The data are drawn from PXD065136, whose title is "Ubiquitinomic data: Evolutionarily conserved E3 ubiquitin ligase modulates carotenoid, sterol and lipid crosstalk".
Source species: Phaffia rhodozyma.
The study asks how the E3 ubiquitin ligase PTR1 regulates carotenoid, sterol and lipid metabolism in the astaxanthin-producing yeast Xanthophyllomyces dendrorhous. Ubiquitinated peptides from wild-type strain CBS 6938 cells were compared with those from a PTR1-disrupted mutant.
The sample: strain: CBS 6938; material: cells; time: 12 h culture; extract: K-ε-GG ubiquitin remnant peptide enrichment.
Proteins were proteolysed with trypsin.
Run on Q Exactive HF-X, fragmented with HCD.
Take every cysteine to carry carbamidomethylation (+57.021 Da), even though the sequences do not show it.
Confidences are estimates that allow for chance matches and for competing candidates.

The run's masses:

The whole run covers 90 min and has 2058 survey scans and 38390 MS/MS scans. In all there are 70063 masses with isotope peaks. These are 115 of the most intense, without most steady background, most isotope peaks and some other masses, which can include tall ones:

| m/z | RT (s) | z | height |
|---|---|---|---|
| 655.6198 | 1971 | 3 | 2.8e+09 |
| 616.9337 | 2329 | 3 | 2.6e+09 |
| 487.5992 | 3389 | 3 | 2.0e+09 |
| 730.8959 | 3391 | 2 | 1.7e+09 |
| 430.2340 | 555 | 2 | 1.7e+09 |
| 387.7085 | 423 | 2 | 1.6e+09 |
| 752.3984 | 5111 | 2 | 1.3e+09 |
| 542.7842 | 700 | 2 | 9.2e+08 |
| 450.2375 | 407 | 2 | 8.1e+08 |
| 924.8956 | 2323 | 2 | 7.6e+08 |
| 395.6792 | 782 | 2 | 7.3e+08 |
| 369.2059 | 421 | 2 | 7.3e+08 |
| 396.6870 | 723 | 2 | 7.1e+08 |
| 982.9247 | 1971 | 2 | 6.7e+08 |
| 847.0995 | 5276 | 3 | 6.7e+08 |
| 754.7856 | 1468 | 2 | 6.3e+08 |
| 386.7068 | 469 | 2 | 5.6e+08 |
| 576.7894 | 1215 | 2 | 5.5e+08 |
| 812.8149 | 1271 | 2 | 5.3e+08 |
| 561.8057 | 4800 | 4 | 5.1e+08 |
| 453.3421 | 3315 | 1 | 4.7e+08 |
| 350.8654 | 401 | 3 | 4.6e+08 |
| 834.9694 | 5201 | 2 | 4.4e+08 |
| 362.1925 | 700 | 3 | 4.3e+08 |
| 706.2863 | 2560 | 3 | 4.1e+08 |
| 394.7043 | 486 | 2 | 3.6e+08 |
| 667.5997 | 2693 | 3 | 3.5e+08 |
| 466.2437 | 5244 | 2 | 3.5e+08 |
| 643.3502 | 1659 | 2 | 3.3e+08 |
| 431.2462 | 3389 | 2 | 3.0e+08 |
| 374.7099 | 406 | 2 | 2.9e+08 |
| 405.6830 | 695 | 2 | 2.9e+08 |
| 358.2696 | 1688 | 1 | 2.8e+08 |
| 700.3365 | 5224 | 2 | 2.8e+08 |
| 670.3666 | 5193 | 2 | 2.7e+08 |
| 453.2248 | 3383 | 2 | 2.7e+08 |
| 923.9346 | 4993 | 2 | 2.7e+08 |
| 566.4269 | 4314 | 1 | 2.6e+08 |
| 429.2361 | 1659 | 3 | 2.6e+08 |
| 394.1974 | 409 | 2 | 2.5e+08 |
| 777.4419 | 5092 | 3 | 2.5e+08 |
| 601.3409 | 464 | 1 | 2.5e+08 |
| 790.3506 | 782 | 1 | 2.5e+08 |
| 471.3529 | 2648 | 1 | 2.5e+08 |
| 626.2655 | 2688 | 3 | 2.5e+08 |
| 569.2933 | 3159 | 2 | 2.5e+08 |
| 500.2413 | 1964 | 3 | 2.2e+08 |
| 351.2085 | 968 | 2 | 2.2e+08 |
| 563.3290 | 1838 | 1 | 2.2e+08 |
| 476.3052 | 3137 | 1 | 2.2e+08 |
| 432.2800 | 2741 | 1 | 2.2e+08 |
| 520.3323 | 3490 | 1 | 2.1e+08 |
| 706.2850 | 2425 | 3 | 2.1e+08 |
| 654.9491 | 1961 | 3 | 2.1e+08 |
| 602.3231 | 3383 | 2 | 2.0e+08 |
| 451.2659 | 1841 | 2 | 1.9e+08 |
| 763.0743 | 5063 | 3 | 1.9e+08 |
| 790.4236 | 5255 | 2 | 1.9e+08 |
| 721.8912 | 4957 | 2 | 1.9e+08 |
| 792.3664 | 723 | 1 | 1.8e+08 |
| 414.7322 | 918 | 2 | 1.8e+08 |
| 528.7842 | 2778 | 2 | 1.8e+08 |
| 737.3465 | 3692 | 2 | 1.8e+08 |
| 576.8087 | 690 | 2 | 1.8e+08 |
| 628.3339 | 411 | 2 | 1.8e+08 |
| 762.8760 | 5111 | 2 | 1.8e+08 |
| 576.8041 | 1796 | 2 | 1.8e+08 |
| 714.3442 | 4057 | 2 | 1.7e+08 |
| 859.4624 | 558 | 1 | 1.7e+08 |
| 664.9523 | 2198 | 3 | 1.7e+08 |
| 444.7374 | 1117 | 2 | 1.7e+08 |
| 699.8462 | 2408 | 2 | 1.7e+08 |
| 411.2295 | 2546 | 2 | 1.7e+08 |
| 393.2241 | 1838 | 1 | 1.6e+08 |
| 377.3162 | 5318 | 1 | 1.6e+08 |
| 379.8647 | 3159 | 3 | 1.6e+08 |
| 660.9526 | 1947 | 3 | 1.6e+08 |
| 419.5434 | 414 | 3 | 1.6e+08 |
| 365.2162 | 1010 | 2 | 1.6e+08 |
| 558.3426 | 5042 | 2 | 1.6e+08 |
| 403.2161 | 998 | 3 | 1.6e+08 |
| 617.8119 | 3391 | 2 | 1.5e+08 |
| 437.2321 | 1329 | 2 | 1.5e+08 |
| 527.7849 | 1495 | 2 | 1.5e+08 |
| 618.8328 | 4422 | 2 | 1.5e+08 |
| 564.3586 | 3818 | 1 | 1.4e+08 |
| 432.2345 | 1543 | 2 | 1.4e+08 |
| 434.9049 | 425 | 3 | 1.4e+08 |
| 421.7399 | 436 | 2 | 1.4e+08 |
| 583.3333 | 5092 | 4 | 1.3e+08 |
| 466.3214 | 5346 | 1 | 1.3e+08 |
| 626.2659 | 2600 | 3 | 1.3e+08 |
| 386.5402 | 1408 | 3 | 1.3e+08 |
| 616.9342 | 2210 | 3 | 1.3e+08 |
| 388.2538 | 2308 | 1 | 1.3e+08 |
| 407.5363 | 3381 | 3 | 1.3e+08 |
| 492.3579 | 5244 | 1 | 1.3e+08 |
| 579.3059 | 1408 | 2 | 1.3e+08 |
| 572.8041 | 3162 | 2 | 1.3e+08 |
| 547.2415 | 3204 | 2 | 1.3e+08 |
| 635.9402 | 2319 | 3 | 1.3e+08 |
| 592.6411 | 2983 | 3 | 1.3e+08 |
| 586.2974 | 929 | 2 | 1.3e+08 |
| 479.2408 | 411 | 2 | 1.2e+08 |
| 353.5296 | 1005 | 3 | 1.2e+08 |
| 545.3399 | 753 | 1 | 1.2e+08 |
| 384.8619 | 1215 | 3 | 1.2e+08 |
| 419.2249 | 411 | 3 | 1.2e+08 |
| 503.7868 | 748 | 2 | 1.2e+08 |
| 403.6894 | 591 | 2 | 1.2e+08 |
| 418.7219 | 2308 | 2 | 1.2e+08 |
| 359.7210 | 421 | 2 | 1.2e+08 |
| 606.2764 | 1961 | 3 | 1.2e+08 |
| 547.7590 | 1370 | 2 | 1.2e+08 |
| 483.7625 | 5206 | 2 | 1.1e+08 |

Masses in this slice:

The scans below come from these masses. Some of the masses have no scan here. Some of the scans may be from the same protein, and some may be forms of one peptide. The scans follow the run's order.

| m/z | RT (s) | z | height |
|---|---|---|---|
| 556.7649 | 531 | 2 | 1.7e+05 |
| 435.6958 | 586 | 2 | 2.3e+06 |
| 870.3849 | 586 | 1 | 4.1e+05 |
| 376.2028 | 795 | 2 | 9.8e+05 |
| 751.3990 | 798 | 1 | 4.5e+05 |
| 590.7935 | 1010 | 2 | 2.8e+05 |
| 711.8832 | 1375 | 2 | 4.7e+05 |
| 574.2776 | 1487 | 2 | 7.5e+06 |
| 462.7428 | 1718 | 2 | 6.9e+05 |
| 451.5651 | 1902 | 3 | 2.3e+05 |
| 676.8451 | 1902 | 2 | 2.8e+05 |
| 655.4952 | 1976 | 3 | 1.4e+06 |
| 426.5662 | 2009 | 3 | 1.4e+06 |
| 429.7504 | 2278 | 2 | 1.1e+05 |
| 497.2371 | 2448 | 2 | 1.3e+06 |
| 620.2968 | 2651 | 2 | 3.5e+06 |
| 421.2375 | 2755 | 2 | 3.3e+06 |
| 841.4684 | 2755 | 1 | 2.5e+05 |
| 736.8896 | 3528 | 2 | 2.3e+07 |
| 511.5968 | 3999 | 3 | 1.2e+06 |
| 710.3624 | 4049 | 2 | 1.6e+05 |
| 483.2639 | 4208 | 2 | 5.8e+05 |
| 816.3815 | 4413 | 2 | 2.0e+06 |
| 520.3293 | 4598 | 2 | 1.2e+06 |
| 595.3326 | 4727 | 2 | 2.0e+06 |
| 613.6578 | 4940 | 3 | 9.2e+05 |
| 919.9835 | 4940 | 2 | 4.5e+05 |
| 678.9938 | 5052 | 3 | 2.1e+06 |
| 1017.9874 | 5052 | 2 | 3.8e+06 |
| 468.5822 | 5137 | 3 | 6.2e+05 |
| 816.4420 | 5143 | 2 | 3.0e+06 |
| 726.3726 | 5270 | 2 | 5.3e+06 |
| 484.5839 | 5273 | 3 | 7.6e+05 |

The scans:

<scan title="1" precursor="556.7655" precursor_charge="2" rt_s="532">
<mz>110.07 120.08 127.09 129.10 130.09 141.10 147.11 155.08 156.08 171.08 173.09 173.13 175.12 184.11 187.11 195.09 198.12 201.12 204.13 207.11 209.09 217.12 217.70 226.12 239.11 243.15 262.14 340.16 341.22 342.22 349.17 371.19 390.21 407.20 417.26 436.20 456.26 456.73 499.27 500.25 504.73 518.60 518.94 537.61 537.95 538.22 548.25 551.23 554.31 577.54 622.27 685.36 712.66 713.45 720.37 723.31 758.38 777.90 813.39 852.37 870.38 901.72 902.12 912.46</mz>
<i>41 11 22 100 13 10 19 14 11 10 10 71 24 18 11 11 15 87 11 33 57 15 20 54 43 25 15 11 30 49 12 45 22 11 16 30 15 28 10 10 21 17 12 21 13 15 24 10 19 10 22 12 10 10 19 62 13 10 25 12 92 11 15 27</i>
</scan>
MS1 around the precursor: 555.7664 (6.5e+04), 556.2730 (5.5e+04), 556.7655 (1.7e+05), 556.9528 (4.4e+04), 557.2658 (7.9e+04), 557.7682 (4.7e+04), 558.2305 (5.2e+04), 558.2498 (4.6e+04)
Peptide call: NKFTADSSDK
P(correct): 99%
From: Heat shock protein 90 (A0A0F7SUB3, Phaffia rhodozyma)
Peak labels:
m/z 120.08: immonium F
m/z 129.10: y1-H2O
m/z 130.09: y1-NH3
m/z 147.11: y1
m/z 226.12: b2-NH3
m/z 243.15: b2
m/z 262.14: y2
m/z 349.17: y3
m/z 390.21: b3
m/z 436.20: y4
m/z 548.25: precursor-NH3²⁺
m/z 551.23: y5
m/z 622.27: y6
m/z 723.31: y7
m/z 852.37: y8-H2O
m/z 870.38: y8

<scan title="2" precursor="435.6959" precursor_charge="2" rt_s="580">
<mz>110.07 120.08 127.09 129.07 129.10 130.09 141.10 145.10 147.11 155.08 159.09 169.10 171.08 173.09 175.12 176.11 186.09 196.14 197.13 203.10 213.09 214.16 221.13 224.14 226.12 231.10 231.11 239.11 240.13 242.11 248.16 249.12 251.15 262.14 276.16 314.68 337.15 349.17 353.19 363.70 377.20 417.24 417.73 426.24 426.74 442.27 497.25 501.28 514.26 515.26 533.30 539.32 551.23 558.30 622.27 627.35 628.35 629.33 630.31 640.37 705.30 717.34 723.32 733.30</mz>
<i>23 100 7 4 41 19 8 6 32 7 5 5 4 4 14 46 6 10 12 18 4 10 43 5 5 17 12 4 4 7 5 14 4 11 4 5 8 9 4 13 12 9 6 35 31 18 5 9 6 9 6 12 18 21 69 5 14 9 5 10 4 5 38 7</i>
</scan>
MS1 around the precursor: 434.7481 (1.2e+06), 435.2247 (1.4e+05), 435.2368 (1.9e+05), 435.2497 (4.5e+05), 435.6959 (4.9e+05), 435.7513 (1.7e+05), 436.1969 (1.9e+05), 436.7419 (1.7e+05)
Against scan 1, the neutral mass is about 242.14 Da lighter. Recurring here: that scan's y1, y2, y3, y5, y6 and y7.
Peptide call: FTADSSDK
P(correct): 99%
From: Heat shock protein 90 (A0A0F7SUB3, Phaffia rhodozyma)
Peak labels:
m/z 120.08: immonium F
m/z 129.10: y1-H2O
m/z 130.09: y1-NH3
m/z 145.10: int TA-CO
m/z 147.11: y1
m/z 155.08: int TA-H2O
m/z 173.09: int TA
m/z 221.13: a2
m/z 231.11: b2-H2O
m/z 249.12: b2
m/z 262.14: y2
m/z 349.17: y3
m/z 551.23: y5
m/z 622.27: y6
m/z 705.30: y7-H2O
m/z 723.32: y7

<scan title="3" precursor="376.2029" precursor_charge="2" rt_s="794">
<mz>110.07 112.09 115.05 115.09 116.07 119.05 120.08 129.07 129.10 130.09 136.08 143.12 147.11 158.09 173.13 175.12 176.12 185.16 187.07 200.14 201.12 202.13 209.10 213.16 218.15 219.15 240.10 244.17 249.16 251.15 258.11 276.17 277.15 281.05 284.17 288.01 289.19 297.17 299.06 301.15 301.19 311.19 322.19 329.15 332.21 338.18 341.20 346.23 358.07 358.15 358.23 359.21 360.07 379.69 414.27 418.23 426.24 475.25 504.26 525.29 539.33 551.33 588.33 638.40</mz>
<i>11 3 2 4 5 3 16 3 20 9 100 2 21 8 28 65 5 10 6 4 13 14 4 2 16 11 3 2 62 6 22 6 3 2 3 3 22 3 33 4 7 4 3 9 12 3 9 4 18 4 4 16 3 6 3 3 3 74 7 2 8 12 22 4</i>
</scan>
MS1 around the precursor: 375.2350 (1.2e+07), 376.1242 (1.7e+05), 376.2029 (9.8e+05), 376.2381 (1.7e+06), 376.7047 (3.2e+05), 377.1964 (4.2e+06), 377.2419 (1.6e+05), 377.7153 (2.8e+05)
Peptide call: YIGEAAK
P(correct): 99%
From: Heat shock protein (A0A0F7SR66, Phaffia rhodozyma)
Peak labels:
m/z 129.10: y1-H2O
m/z 130.09: y1-NH3
m/z 136.08: immonium Y
m/z 147.11: y1
m/z 187.07: int GE
m/z 200.14: y2-H2O
m/z 201.12: y2-NH3
m/z 218.15: y2
m/z 240.10: int GEA-H2O
m/z 249.16: a2
m/z 258.11: int GEA
m/z 277.15: b2
m/z 289.19: y3
m/z 329.15: int GEAA
m/z 418.23: y4
m/z 475.25: y5
m/z 588.33: y6

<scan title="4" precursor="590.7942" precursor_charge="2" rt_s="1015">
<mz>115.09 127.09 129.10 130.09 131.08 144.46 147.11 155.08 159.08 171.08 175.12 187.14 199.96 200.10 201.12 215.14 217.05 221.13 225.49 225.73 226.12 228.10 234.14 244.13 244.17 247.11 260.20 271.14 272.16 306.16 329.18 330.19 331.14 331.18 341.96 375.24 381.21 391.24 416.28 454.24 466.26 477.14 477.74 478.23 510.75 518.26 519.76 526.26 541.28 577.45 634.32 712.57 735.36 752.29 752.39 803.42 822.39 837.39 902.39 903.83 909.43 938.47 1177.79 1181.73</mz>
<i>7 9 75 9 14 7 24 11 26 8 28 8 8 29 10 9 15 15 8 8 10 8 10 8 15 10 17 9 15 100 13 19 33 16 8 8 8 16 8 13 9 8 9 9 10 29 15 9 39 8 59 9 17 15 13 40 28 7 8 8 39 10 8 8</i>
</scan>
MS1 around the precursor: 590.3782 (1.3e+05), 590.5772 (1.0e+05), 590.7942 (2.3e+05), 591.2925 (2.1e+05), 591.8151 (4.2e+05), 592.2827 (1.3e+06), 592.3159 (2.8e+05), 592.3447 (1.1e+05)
Peptide call: SALSSTPSSTSR
P(correct): 95%
From: Oxidation resistance protein 1 (A0A0F7SG47, Phaffia rhodozyma)
Peak labels:
m/z 131.08: a2
m/z 159.08: b2
m/z 175.12: y1
m/z 244.17: a3
m/z 272.16: b3
m/z 634.32: y6
m/z 735.36: y7
m/z 822.39: y8
m/z 909.43: y9

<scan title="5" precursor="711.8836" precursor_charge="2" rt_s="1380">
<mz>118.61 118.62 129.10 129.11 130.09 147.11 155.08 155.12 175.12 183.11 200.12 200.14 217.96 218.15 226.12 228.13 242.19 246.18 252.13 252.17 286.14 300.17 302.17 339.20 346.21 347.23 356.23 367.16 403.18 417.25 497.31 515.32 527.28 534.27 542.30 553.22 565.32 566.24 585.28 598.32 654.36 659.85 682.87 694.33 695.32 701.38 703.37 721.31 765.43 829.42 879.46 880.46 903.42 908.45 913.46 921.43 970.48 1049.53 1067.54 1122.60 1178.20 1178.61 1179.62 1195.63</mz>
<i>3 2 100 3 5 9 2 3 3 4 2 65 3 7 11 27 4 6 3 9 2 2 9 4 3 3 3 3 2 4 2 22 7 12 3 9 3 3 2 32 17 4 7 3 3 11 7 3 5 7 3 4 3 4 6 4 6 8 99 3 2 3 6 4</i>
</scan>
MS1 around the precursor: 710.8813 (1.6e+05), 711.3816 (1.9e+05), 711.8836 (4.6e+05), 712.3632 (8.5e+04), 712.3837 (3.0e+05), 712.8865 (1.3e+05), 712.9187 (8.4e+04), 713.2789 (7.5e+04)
Peptide call: NIKPGPDGEPATVK
P(correct): 99%
From: Heat shock protein (A0A0F7SR66, Phaffia rhodozyma)
Peak labels:
m/z 129.10: y1-H2O
m/z 130.09: y1-NH3
m/z 147.11: y1
m/z 155.08: int PG
m/z 200.14: a2
m/z 228.13: b2
m/z 242.19: int IK
m/z 246.18: y2
m/z 252.13: int PGP
m/z 339.20: b3-NH3
m/z 347.23: y3
m/z 356.23: b3
m/z 367.16: int PGPD
m/z 497.31: y5-H2O
m/z 515.32: y5
m/z 534.27: y11²⁺
m/z 553.22: int PGPDGE
m/z 598.32: y12²⁺
m/z 701.38: y7
m/z 703.37: precursor-NH3²⁺
m/z 908.45: b9
m/z 913.46: y9
m/z 970.48: y10
m/z 1049.53: y11-H2O
m/z 1067.54: y11
m/z 1178.61: y12-NH3
m/z 1195.63: y12

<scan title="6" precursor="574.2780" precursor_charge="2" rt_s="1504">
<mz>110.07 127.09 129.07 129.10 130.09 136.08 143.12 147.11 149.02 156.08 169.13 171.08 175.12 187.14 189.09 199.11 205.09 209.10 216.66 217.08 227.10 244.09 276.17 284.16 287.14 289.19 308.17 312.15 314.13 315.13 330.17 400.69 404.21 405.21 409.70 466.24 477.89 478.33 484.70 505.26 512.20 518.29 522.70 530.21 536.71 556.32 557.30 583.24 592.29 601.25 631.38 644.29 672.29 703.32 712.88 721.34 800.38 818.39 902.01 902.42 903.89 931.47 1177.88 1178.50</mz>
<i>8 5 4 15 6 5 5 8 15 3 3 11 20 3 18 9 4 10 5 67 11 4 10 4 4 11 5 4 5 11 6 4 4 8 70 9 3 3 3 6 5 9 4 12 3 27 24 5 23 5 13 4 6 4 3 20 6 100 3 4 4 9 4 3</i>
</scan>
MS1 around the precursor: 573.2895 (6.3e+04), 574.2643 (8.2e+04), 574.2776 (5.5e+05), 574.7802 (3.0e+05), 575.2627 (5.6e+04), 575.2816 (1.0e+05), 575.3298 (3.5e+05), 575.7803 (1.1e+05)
Peptide call: TDLPESTDAAK
P(correct): 99%
From: Heat shock protein (A0A0F7SR66, Phaffia rhodozyma)
Peak labels:
m/z 129.10: y1-H2O
m/z 130.09: y1-NH3
m/z 147.11: y1
m/z 189.09: a2
m/z 199.11: int PE-CO
m/z 217.08: b2
m/z 227.10: int PE
m/z 289.19: y3
m/z 312.15: b3-H2O
m/z 314.13: int PES
m/z 330.17: b3
m/z 400.69: y8-H2O²⁺
m/z 404.21: y4
m/z 409.70: y8²⁺
m/z 466.24: y9²⁺
m/z 505.26: y5
m/z 530.21: int PESTD
m/z 592.29: y6
m/z 601.25: int PESTDA
m/z 703.32: y7-H2O
m/z 721.34: y7
m/z 800.38: y8-H2O
m/z 818.39: y8
m/z 931.47: y9

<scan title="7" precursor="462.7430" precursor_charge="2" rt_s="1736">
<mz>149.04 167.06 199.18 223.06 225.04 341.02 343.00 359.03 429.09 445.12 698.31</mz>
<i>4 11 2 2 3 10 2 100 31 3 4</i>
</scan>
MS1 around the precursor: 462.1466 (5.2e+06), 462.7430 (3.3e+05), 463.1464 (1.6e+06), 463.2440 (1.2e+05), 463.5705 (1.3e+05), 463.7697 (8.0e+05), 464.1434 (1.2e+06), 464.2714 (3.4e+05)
Peptide call: ILSSAYDR
P(correct): 60%
Lower-ranked matches: other, 40%
From: Heat shock protein (A0A0F7SR66, Phaffia rhodozyma), if the peptide is right
Peak labels:
m/z 199.18: a2
m/z 698.31: y6

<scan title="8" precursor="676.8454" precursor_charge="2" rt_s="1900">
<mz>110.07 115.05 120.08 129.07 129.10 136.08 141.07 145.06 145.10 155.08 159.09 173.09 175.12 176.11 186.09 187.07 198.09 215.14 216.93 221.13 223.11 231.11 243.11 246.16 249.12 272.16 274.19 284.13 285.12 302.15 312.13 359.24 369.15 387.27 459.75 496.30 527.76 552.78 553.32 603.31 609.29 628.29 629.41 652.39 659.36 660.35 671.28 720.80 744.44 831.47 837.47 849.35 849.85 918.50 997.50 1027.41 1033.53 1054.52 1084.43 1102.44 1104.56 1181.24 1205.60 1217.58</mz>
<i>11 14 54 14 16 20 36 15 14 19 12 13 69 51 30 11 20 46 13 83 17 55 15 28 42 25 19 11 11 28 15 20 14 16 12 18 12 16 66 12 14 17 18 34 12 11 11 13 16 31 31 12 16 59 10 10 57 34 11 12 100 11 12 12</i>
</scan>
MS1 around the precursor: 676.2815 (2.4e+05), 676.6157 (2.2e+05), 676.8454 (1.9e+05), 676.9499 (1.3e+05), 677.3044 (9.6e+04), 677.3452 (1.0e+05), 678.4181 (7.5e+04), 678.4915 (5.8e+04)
Relative to scan 2, this peptide measures about 482.30 Da heavier. Shared peaks include that scan's b2. Shifted by that mass: scan 2's y1 to 629.41 (y4 here), y2 to 744.44 (y5 here), y3 to 831.47 (y6 here), y5 to 1033.53 (y8 here), y6 to 1104.56 (y9 here).
Peptide call: FTADSSDK[GG]IVR
P(correct): 99%
From: Heat shock protein 90 (A0A0F7SUB3, Phaffia rhodozyma)
Peak labels:
m/z 120.08: immonium F
m/z 145.10: int TA-CO
m/z 155.08: int TA-H2O
m/z 173.09: int TA
m/z 175.12: y1
m/z 187.07: int AD
m/z 221.13: a2
m/z 231.11: b2-H2O
m/z 249.12: b2
m/z 274.19: y2
m/z 302.15: b3-H2O
m/z 387.27: y3
m/z 459.75: y7²⁺
m/z 552.78: y9²⁺
m/z 603.31: y10²⁺
m/z 629.41: y4
m/z 744.44: y5
m/z 831.47: y6
m/z 918.50: y7
m/z 1033.53: y8
m/z 1104.56: y9
m/z 1205.60: y10

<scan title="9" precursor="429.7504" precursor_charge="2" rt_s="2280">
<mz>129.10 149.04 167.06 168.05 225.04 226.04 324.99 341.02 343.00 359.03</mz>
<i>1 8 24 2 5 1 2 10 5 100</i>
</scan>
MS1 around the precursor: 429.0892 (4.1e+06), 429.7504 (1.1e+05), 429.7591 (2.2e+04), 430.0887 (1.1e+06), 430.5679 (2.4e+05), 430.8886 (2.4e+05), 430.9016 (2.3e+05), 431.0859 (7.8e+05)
Peptide call: IDVLSSPK
P(correct): 60%
Lower-ranked matches: other, 40%
From: Heat shock protein (A0A0F7SR66, Phaffia rhodozyma), if the peptide is right
Peak labels:
m/z 129.10: y1-H2O

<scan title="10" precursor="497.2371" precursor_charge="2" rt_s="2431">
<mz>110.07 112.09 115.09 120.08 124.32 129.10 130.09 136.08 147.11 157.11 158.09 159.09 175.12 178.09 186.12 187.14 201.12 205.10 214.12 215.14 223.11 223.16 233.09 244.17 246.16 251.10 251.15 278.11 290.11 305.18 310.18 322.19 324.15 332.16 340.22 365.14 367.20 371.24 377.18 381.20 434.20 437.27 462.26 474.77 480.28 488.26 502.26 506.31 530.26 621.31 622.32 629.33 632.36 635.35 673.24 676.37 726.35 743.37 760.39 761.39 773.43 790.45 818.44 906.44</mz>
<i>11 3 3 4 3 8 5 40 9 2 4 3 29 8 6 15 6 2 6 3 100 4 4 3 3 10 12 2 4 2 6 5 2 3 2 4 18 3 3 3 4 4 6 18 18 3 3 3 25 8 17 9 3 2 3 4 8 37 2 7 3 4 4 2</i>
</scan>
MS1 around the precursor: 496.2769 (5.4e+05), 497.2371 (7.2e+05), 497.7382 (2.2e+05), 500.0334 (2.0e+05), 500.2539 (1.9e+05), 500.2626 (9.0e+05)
Peptide call: SYNVYGYK
P(correct): 99%
From: Oxidation resistance protein 1 (A0A0F7SG47, Phaffia rhodozyma)
Peak labels:
m/z 129.10: y1-H2O
m/z 130.09: y1-NH3
m/z 136.08: immonium Y
m/z 147.11: y1
m/z 186.12: int NV-CO
m/z 214.12: int NV
m/z 223.11: a2
m/z 233.09: b2-H2O
m/z 251.10: b2
m/z 278.11: int YN
m/z 310.18: y2
m/z 365.14: b3
m/z 367.20: y3
m/z 377.18: int YNV
m/z 434.20: int NVYG
m/z 530.26: y4
m/z 629.33: y5
m/z 726.35: y6-NH3
m/z 743.37: y6
m/z 906.44: y7

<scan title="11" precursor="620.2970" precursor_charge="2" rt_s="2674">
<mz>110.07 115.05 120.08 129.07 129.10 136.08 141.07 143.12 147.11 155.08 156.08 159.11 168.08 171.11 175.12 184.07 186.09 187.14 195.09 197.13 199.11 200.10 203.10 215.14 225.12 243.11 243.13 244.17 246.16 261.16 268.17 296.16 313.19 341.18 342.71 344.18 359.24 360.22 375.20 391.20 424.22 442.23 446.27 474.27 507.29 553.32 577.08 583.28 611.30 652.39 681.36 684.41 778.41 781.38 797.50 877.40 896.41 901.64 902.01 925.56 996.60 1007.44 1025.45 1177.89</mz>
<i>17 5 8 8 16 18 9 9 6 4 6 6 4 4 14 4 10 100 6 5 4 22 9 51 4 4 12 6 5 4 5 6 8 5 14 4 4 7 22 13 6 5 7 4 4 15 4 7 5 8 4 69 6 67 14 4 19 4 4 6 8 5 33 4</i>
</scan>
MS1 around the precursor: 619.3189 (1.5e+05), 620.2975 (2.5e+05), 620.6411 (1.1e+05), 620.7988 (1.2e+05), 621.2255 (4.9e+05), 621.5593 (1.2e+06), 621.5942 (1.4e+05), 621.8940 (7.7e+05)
Peptide call: TLEDPTSYASR
P(correct): 99%
From: Heat shock protein 90 (A0A0F7SUB3, Phaffia rhodozyma)
Peak labels:
m/z 136.08: immonium Y
m/z 171.11: int PT-CO
m/z 175.12: y1
m/z 187.14: a2
m/z 197.13: b2-H2O
m/z 199.11: int PT
m/z 215.14: b2
m/z 225.12: int LE-H2O
m/z 243.13: int LE
m/z 344.18: b3
m/z 391.20: y7²⁺
m/z 583.28: y5
m/z 781.38: y7
m/z 896.41: y8
m/z 1007.44: y9-H2O
m/z 1025.45: y9

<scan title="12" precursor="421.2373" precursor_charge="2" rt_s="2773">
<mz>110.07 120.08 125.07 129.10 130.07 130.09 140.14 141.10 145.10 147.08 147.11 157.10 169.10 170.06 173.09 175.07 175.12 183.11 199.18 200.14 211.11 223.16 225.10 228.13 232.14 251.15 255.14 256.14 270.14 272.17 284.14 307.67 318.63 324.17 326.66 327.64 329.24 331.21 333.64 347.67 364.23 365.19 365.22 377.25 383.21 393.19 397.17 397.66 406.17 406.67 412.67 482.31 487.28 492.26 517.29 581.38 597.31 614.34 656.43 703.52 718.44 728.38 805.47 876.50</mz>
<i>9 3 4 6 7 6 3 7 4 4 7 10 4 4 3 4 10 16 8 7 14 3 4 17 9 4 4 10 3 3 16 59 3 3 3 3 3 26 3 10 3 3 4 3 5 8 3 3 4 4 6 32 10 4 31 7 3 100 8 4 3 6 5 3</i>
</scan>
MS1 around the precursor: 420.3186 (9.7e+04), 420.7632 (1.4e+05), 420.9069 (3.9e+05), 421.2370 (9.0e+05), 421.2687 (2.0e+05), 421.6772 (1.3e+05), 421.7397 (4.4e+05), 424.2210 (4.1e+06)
Peptide call: INPWVGR
P(correct): 99%
From: Heat shock protein (A0A0F7SR66, Phaffia rhodozyma)
Peak labels:
m/z 129.10: int VG-CO
m/z 157.10: int VG
m/z 175.12: y1
m/z 200.14: a2
m/z 211.11: b2-NH3
m/z 228.13: b2
m/z 232.14: y2
m/z 256.14: int PW-CO
m/z 284.14: int PW
m/z 307.67: y5²⁺
m/z 331.21: y3
m/z 383.21: int PWV
m/z 517.29: y4
m/z 597.31: y5-NH3
m/z 614.34: y5
m/z 728.38: y6
Likely also present: SSIPASHVPLPR [z=3] - b2 175.07, y2 272.17, y4 482.31, y5 581.38, y6 718.44, y7 805.47, y8 876.50

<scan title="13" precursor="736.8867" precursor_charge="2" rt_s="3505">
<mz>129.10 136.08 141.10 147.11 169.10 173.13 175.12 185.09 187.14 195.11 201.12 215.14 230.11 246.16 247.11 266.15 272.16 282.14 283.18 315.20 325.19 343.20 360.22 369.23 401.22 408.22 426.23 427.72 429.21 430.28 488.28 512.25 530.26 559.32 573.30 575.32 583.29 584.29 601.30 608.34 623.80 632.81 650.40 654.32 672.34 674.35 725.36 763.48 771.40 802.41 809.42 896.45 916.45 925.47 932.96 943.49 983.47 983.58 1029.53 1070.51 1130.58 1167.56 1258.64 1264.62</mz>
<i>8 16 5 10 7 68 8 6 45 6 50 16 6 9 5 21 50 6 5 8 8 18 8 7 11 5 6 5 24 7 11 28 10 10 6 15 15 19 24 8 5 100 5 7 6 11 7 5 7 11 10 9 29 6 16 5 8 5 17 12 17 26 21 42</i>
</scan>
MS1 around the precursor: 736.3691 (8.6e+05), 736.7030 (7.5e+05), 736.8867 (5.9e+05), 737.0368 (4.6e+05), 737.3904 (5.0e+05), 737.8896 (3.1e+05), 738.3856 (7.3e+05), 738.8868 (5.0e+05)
Peptide call: TLGATLNQDEAIAR
P(correct): 99%
From: Heat shock protein (A0A0F7SR66, Phaffia rhodozyma)
Peak labels:
m/z 175.12: y1
m/z 187.14: a2
m/z 215.14: b2
m/z 230.11: int GAT
m/z 246.16: y2
m/z 272.16: b3
m/z 315.20: a4
m/z 325.19: b4-H2O
m/z 343.20: b4
m/z 426.23: b5-H2O
m/z 430.28: y4
m/z 559.32: y5
m/z 674.35: y6
m/z 802.41: y7
m/z 896.45: b9-H2O
m/z 916.45: y8
m/z 1029.53: y9
m/z 1130.58: y10
m/z 1258.64: y12
Likely also present: TVAAPPAYTAPPSSSAYSGAGGVK [z=3] - y1 147.11, b2 201.12, y4 360.22, y6 488.28, y7 575.32, b7 608.34, b8 771.40, y9 809.42, b10 943.49, y11 983.47, y12 1070.51, y13 1167.56, y14 1264.62

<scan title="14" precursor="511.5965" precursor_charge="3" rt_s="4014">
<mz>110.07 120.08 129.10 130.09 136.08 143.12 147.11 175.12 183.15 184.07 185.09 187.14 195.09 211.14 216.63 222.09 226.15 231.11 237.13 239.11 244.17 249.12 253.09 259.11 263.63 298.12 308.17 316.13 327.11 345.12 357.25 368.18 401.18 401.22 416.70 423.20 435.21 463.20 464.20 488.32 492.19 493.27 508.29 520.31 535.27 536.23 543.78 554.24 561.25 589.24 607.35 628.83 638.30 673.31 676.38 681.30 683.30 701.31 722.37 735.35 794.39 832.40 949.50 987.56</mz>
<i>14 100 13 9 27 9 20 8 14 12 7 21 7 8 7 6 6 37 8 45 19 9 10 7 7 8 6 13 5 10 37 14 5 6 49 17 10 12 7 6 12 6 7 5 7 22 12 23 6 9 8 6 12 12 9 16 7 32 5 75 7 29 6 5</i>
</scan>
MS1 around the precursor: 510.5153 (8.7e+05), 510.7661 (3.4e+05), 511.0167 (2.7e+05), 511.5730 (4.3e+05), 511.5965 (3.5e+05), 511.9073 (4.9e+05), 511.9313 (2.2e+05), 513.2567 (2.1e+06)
Peptide call: EFAVHDINSYPIK
P(correct): 98%
From: Heat shock protein (A0A0F7SR66, Phaffia rhodozyma)
Peak labels:
m/z 110.07: immonium H
m/z 120.08: immonium F
m/z 129.10: y1-H2O
m/z 130.09: y1-NH3
m/z 136.08: immonium Y
m/z 147.11: y1
m/z 249.12: a2
m/z 259.11: b2-H2O
m/z 308.17: int AVH
m/z 357.25: y3
m/z 520.31: y4
m/z 535.27: y9-NH3²⁺
m/z 543.78: y9²⁺
m/z 607.35: y5
m/z 628.83: y11²⁺
m/z 681.30: b6-H2O
m/z 794.39: b7-H2O
m/z 949.50: y8
Likely also present: THPSMFPPSCFPK [z=3] - b2 239.11, y2 244.17, b4 423.20, b5 554.24, y5 638.30, b6 701.31, y6 735.35, y7 832.40

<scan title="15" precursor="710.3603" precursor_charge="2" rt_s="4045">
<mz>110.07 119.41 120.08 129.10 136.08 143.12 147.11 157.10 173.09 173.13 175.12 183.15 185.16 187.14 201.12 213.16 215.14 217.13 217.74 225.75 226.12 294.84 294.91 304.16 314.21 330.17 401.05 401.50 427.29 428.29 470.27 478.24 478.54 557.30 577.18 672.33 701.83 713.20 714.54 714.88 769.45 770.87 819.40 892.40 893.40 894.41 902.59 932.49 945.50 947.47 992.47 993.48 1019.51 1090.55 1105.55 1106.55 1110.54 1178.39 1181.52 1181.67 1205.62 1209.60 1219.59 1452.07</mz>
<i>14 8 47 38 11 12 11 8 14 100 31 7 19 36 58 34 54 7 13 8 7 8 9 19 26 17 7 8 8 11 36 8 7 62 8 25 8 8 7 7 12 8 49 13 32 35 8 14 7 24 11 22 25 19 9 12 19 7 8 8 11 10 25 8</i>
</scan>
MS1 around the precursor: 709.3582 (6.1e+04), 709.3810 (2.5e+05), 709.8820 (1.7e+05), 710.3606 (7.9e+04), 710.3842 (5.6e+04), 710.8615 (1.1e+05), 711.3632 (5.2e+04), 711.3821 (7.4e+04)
Peptide call: TVEASLFDSPPTR
P(correct): 99%
From: Oxidation resistance protein 1 (A0A0F7SG47, Phaffia rhodozyma)
Peak labels:
m/z 120.08: immonium F
m/z 173.13: a2
m/z 175.12: y1
m/z 201.12: b2
m/z 330.17: b3
m/z 470.27: y4
m/z 557.30: y5
m/z 672.33: y6
m/z 819.40: y7
m/z 932.49: y8
m/z 1019.51: y9
m/z 1090.55: y10
m/z 1219.59: y11

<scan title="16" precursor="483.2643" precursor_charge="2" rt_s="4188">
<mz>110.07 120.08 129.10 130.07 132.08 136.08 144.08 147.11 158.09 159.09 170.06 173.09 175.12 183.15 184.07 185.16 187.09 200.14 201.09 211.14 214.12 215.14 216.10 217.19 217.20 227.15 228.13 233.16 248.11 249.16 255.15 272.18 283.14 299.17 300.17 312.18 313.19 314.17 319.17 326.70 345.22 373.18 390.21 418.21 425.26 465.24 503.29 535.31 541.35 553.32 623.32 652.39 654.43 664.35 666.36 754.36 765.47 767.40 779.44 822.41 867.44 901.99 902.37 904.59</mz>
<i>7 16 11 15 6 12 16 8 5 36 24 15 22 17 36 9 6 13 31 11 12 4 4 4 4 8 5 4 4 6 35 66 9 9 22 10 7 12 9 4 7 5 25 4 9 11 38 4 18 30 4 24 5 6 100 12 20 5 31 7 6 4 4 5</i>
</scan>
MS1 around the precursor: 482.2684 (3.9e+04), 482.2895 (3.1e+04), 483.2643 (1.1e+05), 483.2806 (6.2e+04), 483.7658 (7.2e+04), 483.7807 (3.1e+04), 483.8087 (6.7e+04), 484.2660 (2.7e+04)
Peptide call: WLYLAGSR
P(correct): 99%
From: Oxidation resistance protein 1 (A0A0F7SG47, Phaffia rhodozyma)
Peak labels:
m/z 136.08: immonium Y
m/z 158.09: y1-NH3
m/z 159.09: immonium W
m/z 175.12: y1
m/z 216.10: int AGS
m/z 272.18: a2
m/z 300.17: b2
m/z 319.17: y3
m/z 373.18: y4-NH3
m/z 390.21: y4
m/z 503.29: y5
m/z 666.36: y6
m/z 779.44: y7

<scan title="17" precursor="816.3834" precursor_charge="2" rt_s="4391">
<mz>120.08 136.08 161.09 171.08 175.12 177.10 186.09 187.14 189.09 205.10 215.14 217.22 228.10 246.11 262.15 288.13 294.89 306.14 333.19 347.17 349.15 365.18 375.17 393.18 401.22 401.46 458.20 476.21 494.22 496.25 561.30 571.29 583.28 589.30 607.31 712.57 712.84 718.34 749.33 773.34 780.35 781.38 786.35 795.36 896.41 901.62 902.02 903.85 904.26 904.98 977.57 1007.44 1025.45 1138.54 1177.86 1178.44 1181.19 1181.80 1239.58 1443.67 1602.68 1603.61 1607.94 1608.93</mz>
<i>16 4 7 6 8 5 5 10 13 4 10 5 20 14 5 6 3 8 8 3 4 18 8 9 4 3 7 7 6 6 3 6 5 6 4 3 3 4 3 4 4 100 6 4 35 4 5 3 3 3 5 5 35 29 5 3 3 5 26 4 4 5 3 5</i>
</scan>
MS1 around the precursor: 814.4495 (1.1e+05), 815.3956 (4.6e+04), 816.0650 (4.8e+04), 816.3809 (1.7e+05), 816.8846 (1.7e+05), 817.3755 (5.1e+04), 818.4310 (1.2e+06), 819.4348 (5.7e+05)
Relative to scan 11, the neutral mass is about 392.17 Da heavier. Recurring here: that scan's y1, y5, y7, y8 and y9. Shifted by that mass: that scan's b2 to 607.31 (b6 here).
Peptide call: TSGFTLEDPTSYASR
P(correct): 99%
From: Heat shock protein 90 (A0A0F7SUB3, Phaffia rhodozyma)
Peak labels:
m/z 120.08: immonium F
m/z 136.08: immonium Y
m/z 161.09: a2
m/z 171.08: b2-H2O
m/z 175.12: y1
m/z 177.10: int GF-CO
m/z 187.14: int TL-CO
m/z 189.09: b2
m/z 205.10: int GF
m/z 215.14: int TL
m/z 228.10: b3-H2O
m/z 246.11: b3
m/z 262.15: y2
m/z 288.13: int GFT-H2O
m/z 306.14: int GFT
m/z 333.19: y3
m/z 365.18: a4
m/z 375.17: b4-H2O
m/z 393.18: b4
m/z 476.21: b5-H2O
m/z 494.22: b5
m/z 496.25: y4
m/z 583.28: y5
m/z 589.30: b6-H2O
m/z 607.31: b6
m/z 718.34: b7-H2O
m/z 781.38: y7
m/z 896.41: y8
m/z 1007.44: y9-H2O
m/z 1025.45: y9
m/z 1138.54: y10
m/z 1239.58: y11
m/z 1443.67: y13

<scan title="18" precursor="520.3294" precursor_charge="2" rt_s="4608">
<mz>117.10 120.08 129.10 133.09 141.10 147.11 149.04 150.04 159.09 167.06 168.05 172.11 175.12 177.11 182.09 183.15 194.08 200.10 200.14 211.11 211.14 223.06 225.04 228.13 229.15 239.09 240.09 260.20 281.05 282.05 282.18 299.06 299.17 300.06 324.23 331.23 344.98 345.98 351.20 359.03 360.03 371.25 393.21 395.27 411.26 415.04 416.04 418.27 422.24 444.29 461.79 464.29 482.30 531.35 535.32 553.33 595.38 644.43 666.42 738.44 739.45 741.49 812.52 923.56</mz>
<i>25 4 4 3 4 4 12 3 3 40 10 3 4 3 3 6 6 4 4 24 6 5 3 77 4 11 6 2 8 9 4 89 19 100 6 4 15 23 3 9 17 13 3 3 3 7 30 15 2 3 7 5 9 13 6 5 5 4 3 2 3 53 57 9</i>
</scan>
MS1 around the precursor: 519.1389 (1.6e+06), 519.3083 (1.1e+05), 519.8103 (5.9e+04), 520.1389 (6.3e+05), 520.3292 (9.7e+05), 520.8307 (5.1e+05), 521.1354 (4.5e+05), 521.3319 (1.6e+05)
Peptide call: VQAPILSALK
P(correct): 99%
From: Heat shock protein (A0A0F7SR66, Phaffia rhodozyma)
Peak labels:
m/z 129.10: y1-H2O
m/z 147.11: y1
m/z 200.14: a2
m/z 211.11: b2-NH3
m/z 228.13: b2
m/z 260.20: y2
m/z 282.18: int API
m/z 299.17: b3
m/z 324.23: int PIL
m/z 331.23: y3
m/z 371.25: y7²⁺
m/z 395.27: int APIL
m/z 411.26: int PILS
m/z 418.27: y4
m/z 461.79: y9-H2O²⁺
m/z 482.30: int PILSA
m/z 531.35: y5
m/z 595.38: int PILSAL
m/z 644.43: y6
m/z 741.49: y7
m/z 812.52: y8
m/z 923.56: y9-NH3

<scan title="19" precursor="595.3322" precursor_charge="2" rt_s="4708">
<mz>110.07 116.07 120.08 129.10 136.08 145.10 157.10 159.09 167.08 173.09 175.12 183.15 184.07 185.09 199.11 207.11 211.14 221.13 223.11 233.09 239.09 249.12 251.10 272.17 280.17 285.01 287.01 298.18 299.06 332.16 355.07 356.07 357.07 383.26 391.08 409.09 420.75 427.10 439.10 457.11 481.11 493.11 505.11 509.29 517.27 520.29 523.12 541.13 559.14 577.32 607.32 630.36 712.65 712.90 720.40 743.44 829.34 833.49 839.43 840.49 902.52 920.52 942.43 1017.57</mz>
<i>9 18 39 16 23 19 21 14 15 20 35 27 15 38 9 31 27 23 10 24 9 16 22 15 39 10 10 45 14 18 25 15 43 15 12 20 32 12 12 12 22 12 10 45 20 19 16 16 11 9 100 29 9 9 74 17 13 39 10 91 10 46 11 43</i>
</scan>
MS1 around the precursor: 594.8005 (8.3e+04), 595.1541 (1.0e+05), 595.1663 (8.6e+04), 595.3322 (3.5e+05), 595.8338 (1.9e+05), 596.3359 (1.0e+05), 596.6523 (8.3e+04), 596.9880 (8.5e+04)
Peptide call: ATPSLISFTPR
P(correct): 99%
From: Heat shock protein (A0A0F7SR66, Phaffia rhodozyma)
Peak labels:
m/z 120.08: immonium F
m/z 145.10: a2
m/z 173.09: b2
m/z 175.12: y1
m/z 272.17: y2
m/z 280.17: int PSL-H2O
m/z 298.18: int PSL
m/z 509.29: y9²⁺
m/z 520.29: y4
m/z 607.32: y5
m/z 720.40: y6
m/z 833.49: y7
m/z 902.52: y8-H2O
m/z 920.52: y8
m/z 1017.57: y9

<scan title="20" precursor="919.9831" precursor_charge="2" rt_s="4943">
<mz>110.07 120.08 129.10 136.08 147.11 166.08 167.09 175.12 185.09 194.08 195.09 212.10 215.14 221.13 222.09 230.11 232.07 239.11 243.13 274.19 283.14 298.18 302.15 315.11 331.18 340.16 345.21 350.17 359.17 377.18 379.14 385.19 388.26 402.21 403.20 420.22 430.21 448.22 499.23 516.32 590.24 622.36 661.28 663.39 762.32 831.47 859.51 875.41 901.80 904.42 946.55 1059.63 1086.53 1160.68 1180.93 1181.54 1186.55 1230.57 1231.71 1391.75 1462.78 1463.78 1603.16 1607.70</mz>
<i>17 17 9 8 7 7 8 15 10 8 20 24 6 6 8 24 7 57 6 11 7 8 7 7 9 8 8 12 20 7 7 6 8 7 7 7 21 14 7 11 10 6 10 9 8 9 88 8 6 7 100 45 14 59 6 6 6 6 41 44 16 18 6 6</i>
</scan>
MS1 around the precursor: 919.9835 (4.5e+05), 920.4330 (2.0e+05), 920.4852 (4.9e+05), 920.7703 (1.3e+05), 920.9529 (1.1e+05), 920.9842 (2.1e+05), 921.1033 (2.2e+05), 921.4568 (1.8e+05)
Peptide call: GATFACATLSPVFK[GG]VR
P(correct): 99%
From: Heat shock protein (A0A0F7SR66, Phaffia rhodozyma)
Peak labels:
m/z 120.08: immonium F
m/z 175.12: y1
m/z 185.09: int SP
m/z 212.10: b3-H2O
m/z 215.14: int TL
m/z 230.11: b3
m/z 232.07: int AC
m/z 274.19: y2
m/z 298.18: int LSP
m/z 359.17: b4-H2O
m/z 377.18: b4
m/z 379.14: int FAC
m/z 420.22: a5
m/z 430.21: b5-H2O
m/z 448.22: b5
m/z 516.32: y3
m/z 590.24: b6-H2O
m/z 661.28: b7-H2O
m/z 663.39: y4
m/z 762.32: b8-H2O
m/z 859.51: y6
m/z 875.41: b9-H2O
m/z 946.55: y7
m/z 1059.63: y8
m/z 1160.68: y9
m/z 1231.71: y10
m/z 1391.75: y11
m/z 1462.78: y12
m/z 1463.78: y12+i

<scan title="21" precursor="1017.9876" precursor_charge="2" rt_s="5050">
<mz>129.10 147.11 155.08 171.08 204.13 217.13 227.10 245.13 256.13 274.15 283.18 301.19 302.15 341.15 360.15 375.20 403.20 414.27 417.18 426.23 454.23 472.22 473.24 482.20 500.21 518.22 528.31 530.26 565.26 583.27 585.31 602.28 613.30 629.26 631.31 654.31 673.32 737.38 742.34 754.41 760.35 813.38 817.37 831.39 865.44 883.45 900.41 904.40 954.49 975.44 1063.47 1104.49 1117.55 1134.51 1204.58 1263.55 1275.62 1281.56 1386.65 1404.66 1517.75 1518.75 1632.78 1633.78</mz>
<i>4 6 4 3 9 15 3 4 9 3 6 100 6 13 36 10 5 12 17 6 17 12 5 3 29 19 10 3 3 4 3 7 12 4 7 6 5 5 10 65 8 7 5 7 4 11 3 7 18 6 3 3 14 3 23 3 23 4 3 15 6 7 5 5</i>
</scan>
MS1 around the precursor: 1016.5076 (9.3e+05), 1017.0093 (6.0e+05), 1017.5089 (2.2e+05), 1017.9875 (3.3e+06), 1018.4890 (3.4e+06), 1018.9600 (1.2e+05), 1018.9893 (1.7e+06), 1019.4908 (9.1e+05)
Peptide call: TGPFDLEASYAEPENLPGK
P(correct): 99%
From: Heat shock protein (A0A0F7SR66, Phaffia rhodozyma)
Peak labels:
m/z 129.10: y1-H2O
m/z 147.11: y1
m/z 155.08: int GP
m/z 204.13: y2
m/z 217.13: int PF-CO
m/z 227.10: int EP
m/z 245.13: int PF
m/z 256.13: b3
m/z 283.18: y3-H2O
m/z 301.19: y3
m/z 302.15: int GPF
m/z 341.15: int PEN
m/z 360.15: int PFD
m/z 375.20: a4
m/z 403.20: b4
m/z 414.27: y4
m/z 417.18: int GPFD
m/z 454.23: int PENL
m/z 500.21: b5-H2O
m/z 518.22: b5
m/z 528.31: y5
m/z 602.28: int PFDLE
m/z 613.30: b6-H2O
m/z 631.31: b6
m/z 673.32: int PFDLEA
m/z 737.38: y7-NH3
m/z 742.34: b7-H2O
m/z 754.41: y7
m/z 760.35: b7
m/z 813.38: b8-H2O
m/z 831.39: b8
m/z 865.44: y8-H2O
m/z 883.45: y8
m/z 900.41: b9-H2O
m/z 954.49: y9
m/z 1063.47: b10-H2O
m/z 1117.55: y10
m/z 1134.51: b11-H2O
m/z 1204.58: y11
m/z 1263.55: b12-H2O
m/z 1275.62: y12
m/z 1281.56: b12
m/z 1386.65: y13-H2O
m/z 1404.66: y13
m/z 1517.75: y14
m/z 1518.75: y14+i
m/z 1632.78: y15
m/z 1633.78: y15+i

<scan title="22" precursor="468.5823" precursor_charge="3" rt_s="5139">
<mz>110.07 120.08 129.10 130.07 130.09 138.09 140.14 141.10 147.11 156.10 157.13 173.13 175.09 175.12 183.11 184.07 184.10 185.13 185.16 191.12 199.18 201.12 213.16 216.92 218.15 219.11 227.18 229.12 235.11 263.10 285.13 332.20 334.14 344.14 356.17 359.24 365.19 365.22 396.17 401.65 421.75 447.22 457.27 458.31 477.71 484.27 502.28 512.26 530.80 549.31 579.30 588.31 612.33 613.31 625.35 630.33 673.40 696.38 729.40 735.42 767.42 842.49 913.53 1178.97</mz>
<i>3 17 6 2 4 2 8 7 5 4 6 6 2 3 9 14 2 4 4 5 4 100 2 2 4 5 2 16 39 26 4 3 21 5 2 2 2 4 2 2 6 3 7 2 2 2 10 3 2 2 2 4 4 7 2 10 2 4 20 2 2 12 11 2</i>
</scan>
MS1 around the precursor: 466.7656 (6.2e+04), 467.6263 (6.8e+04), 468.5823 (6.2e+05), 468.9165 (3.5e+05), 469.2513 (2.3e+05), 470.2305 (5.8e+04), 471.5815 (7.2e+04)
Peptide call: DLDFALVQHFAK
P(correct): 99%
From: Heat shock protein (A0A0F7SR66, Phaffia rhodozyma)
Peak labels:
m/z 110.07: immonium H
m/z 120.08: immonium F
m/z 129.10: y1-H2O
m/z 130.09: y1-NH3
m/z 147.11: y1
m/z 157.13: int AL-CO
m/z 183.11: y3²⁺
m/z 185.13: int AL
m/z 185.16: int LV-CO
m/z 191.12: int FA-CO
m/z 201.12: a2
m/z 213.16: int LV
m/z 218.15: y2
m/z 219.11: int FA
m/z 229.12: b2
m/z 235.11: int DF-CO
m/z 263.10: int DF
m/z 285.13: int HF
m/z 332.20: int FAL
m/z 334.14: int DFA
m/z 344.14: b3
m/z 356.17: int HFA
m/z 365.19: int VQH
m/z 365.22: y3
m/z 421.75: y7²⁺
m/z 447.22: int LDFA
m/z 457.27: y8²⁺
m/z 484.27: y4-H2O
m/z 502.28: y4
m/z 512.26: int VQHF
m/z 530.80: y9²⁺
m/z 579.30: y10-H2O²⁺
m/z 588.31: y10²⁺
m/z 613.31: y5-NH3
m/z 630.33: y5
m/z 729.40: y6
m/z 842.49: y7
m/z 913.53: y8

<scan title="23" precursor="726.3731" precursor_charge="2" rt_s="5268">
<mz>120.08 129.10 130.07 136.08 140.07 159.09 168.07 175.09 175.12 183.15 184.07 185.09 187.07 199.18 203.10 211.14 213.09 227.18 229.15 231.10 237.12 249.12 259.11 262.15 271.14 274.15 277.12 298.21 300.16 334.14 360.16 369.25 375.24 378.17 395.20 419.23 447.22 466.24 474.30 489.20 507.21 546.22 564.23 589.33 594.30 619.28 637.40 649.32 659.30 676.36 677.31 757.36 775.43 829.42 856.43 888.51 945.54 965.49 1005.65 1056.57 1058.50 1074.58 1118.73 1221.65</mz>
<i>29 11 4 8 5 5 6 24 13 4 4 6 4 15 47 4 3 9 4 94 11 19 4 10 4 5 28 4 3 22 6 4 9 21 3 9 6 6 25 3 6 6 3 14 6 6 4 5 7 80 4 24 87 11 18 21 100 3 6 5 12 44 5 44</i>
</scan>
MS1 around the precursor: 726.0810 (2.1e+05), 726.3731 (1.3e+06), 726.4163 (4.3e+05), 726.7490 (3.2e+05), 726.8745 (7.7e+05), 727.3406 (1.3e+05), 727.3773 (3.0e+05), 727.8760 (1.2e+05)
Peptide call: TEFEGLVSDVLSR
P(correct): 99%
From: Heat shock protein (A0A0F7SR66, Phaffia rhodozyma)
Peak labels:
m/z 120.08: immonium F
m/z 175.12: y1
m/z 187.07: int EG
m/z 203.10: a2
m/z 213.09: b2-H2O
m/z 231.10: b2
m/z 249.12: int EF-CO
m/z 259.11: int EF-H2O
m/z 262.15: y2
m/z 277.12: int EF
m/z 300.16: int EGL
m/z 334.14: int FEG
m/z 360.16: b3-H2O
m/z 375.24: y3
m/z 378.17: b3
m/z 447.22: int FEGL
m/z 474.30: y4
m/z 489.20: b4-H2O
m/z 507.21: b4
m/z 546.22: b5-H2O
m/z 564.23: b5
m/z 589.33: y5
m/z 649.32: a6
m/z 659.30: b6-H2O
m/z 676.36: y6
m/z 677.31: b6
m/z 775.43: y7
m/z 888.51: y8
m/z 945.54: y9
m/z 1056.57: y10-H2O
m/z 1074.58: y10
m/z 1221.65: y11

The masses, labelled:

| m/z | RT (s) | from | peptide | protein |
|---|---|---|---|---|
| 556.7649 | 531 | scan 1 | NKFTADSSDK | Heat shock protein 90 (A0A0F7SUB3) |
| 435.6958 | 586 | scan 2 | FTADSSDK | Heat shock protein 90 (A0A0F7SUB3) |
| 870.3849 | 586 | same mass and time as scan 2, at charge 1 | FTADSSDK | Heat shock protein 90 (A0A0F7SUB3) |
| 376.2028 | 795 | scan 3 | YIGEAAK | Heat shock protein (A0A0F7SR66) |
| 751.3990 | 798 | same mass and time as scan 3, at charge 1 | YIGEAAK | Heat shock protein (A0A0F7SR66) |
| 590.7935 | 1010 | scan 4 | SALSSTPSSTSR | Oxidation resistance protein 1 (A0A0F7SG47) |
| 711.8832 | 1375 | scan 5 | NIKPGPDGEPATVK | Heat shock protein (A0A0F7SR66) |
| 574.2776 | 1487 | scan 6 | TDLPESTDAAK | Heat shock protein (A0A0F7SR66) |
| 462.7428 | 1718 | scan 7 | ILSSAYDR (uncertain) | Heat shock protein (A0A0F7SR66), if the peptide is right |
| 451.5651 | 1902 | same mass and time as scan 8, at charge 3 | FTADSSDK[GG]IVR | Heat shock protein 90 (A0A0F7SUB3) |
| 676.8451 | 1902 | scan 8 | FTADSSDK[GG]IVR | Heat shock protein 90 (A0A0F7SUB3) |
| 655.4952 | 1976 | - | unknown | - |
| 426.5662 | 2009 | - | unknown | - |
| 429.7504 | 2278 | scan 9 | IDVLSSPK (uncertain) | Heat shock protein (A0A0F7SR66), if the peptide is right |
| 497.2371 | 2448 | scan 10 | SYNVYGYK | Oxidation resistance protein 1 (A0A0F7SG47) |
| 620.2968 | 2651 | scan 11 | TLEDPTSYASR | Heat shock protein 90 (A0A0F7SUB3) |
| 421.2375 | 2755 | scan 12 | INPWVGR | Heat shock protein (A0A0F7SR66) |
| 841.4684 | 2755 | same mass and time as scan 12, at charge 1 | INPWVGR | Heat shock protein (A0A0F7SR66) |
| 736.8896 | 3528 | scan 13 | TLGATLNQDEAIAR | Heat shock protein (A0A0F7SR66) |
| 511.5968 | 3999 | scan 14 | EFAVHDINSYPIK | Heat shock protein (A0A0F7SR66) |
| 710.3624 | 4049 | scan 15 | TVEASLFDSPPTR | Oxidation resistance protein 1 (A0A0F7SG47) |
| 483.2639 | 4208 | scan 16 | WLYLAGSR | Oxidation resistance protein 1 (A0A0F7SG47) |
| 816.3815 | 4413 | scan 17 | TSGFTLEDPTSYASR | Heat shock protein 90 (A0A0F7SUB3) |
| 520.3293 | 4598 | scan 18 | VQAPILSALK | Heat shock protein (A0A0F7SR66) |
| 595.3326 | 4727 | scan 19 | ATPSLISFTPR | Heat shock protein (A0A0F7SR66) |
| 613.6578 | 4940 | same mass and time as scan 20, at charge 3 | GATFACATLSPVFK[GG]VR | Heat shock protein (A0A0F7SR66) |
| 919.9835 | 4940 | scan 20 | GATFACATLSPVFK[GG]VR | Heat shock protein (A0A0F7SR66) |
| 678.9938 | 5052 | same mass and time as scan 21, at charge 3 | TGPFDLEASYAEPENLPGK | Heat shock protein (A0A0F7SR66) |
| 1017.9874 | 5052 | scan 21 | TGPFDLEASYAEPENLPGK | Heat shock protein (A0A0F7SR66) |
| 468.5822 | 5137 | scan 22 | DLDFALVQHFAK | Heat shock protein (A0A0F7SR66) |
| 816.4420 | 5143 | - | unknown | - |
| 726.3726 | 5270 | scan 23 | TEFEGLVSDVLSR | Heat shock protein (A0A0F7SR66) |
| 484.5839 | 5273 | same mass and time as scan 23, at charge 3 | TEFEGLVSDVLSR | Heat shock protein (A0A0F7SR66) |

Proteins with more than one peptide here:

- Scans 1, 2, 8, 11 and 17: 5 peptides of Heat shock protein 90 (A0A0F7SUB3, Phaffia rhodozyma). These scans cover residues 594-606 and 619-633 of its 672 residues.
- Scans 3, 5, 6, 12, 13, 14, 18, 19, 20, 21, 22 and 23: 12 peptides of Heat shock protein (A0A0F7SR66, Phaffia rhodozyma). These scans cover residues 35-45, 48-54, 187-197, 236-247, 304-326, 362-404, 442-467 and 472-485 of its 789 residues. Scans 7 and 9 may belong here too.
- Scans 4, 10, 15 and 16: 4 peptides of Oxidation resistance protein 1 (A0A0F7SG47, Phaffia rhodozyma). These scans cover residues 19-43, 652-659 and 817-824 of its 838 residues.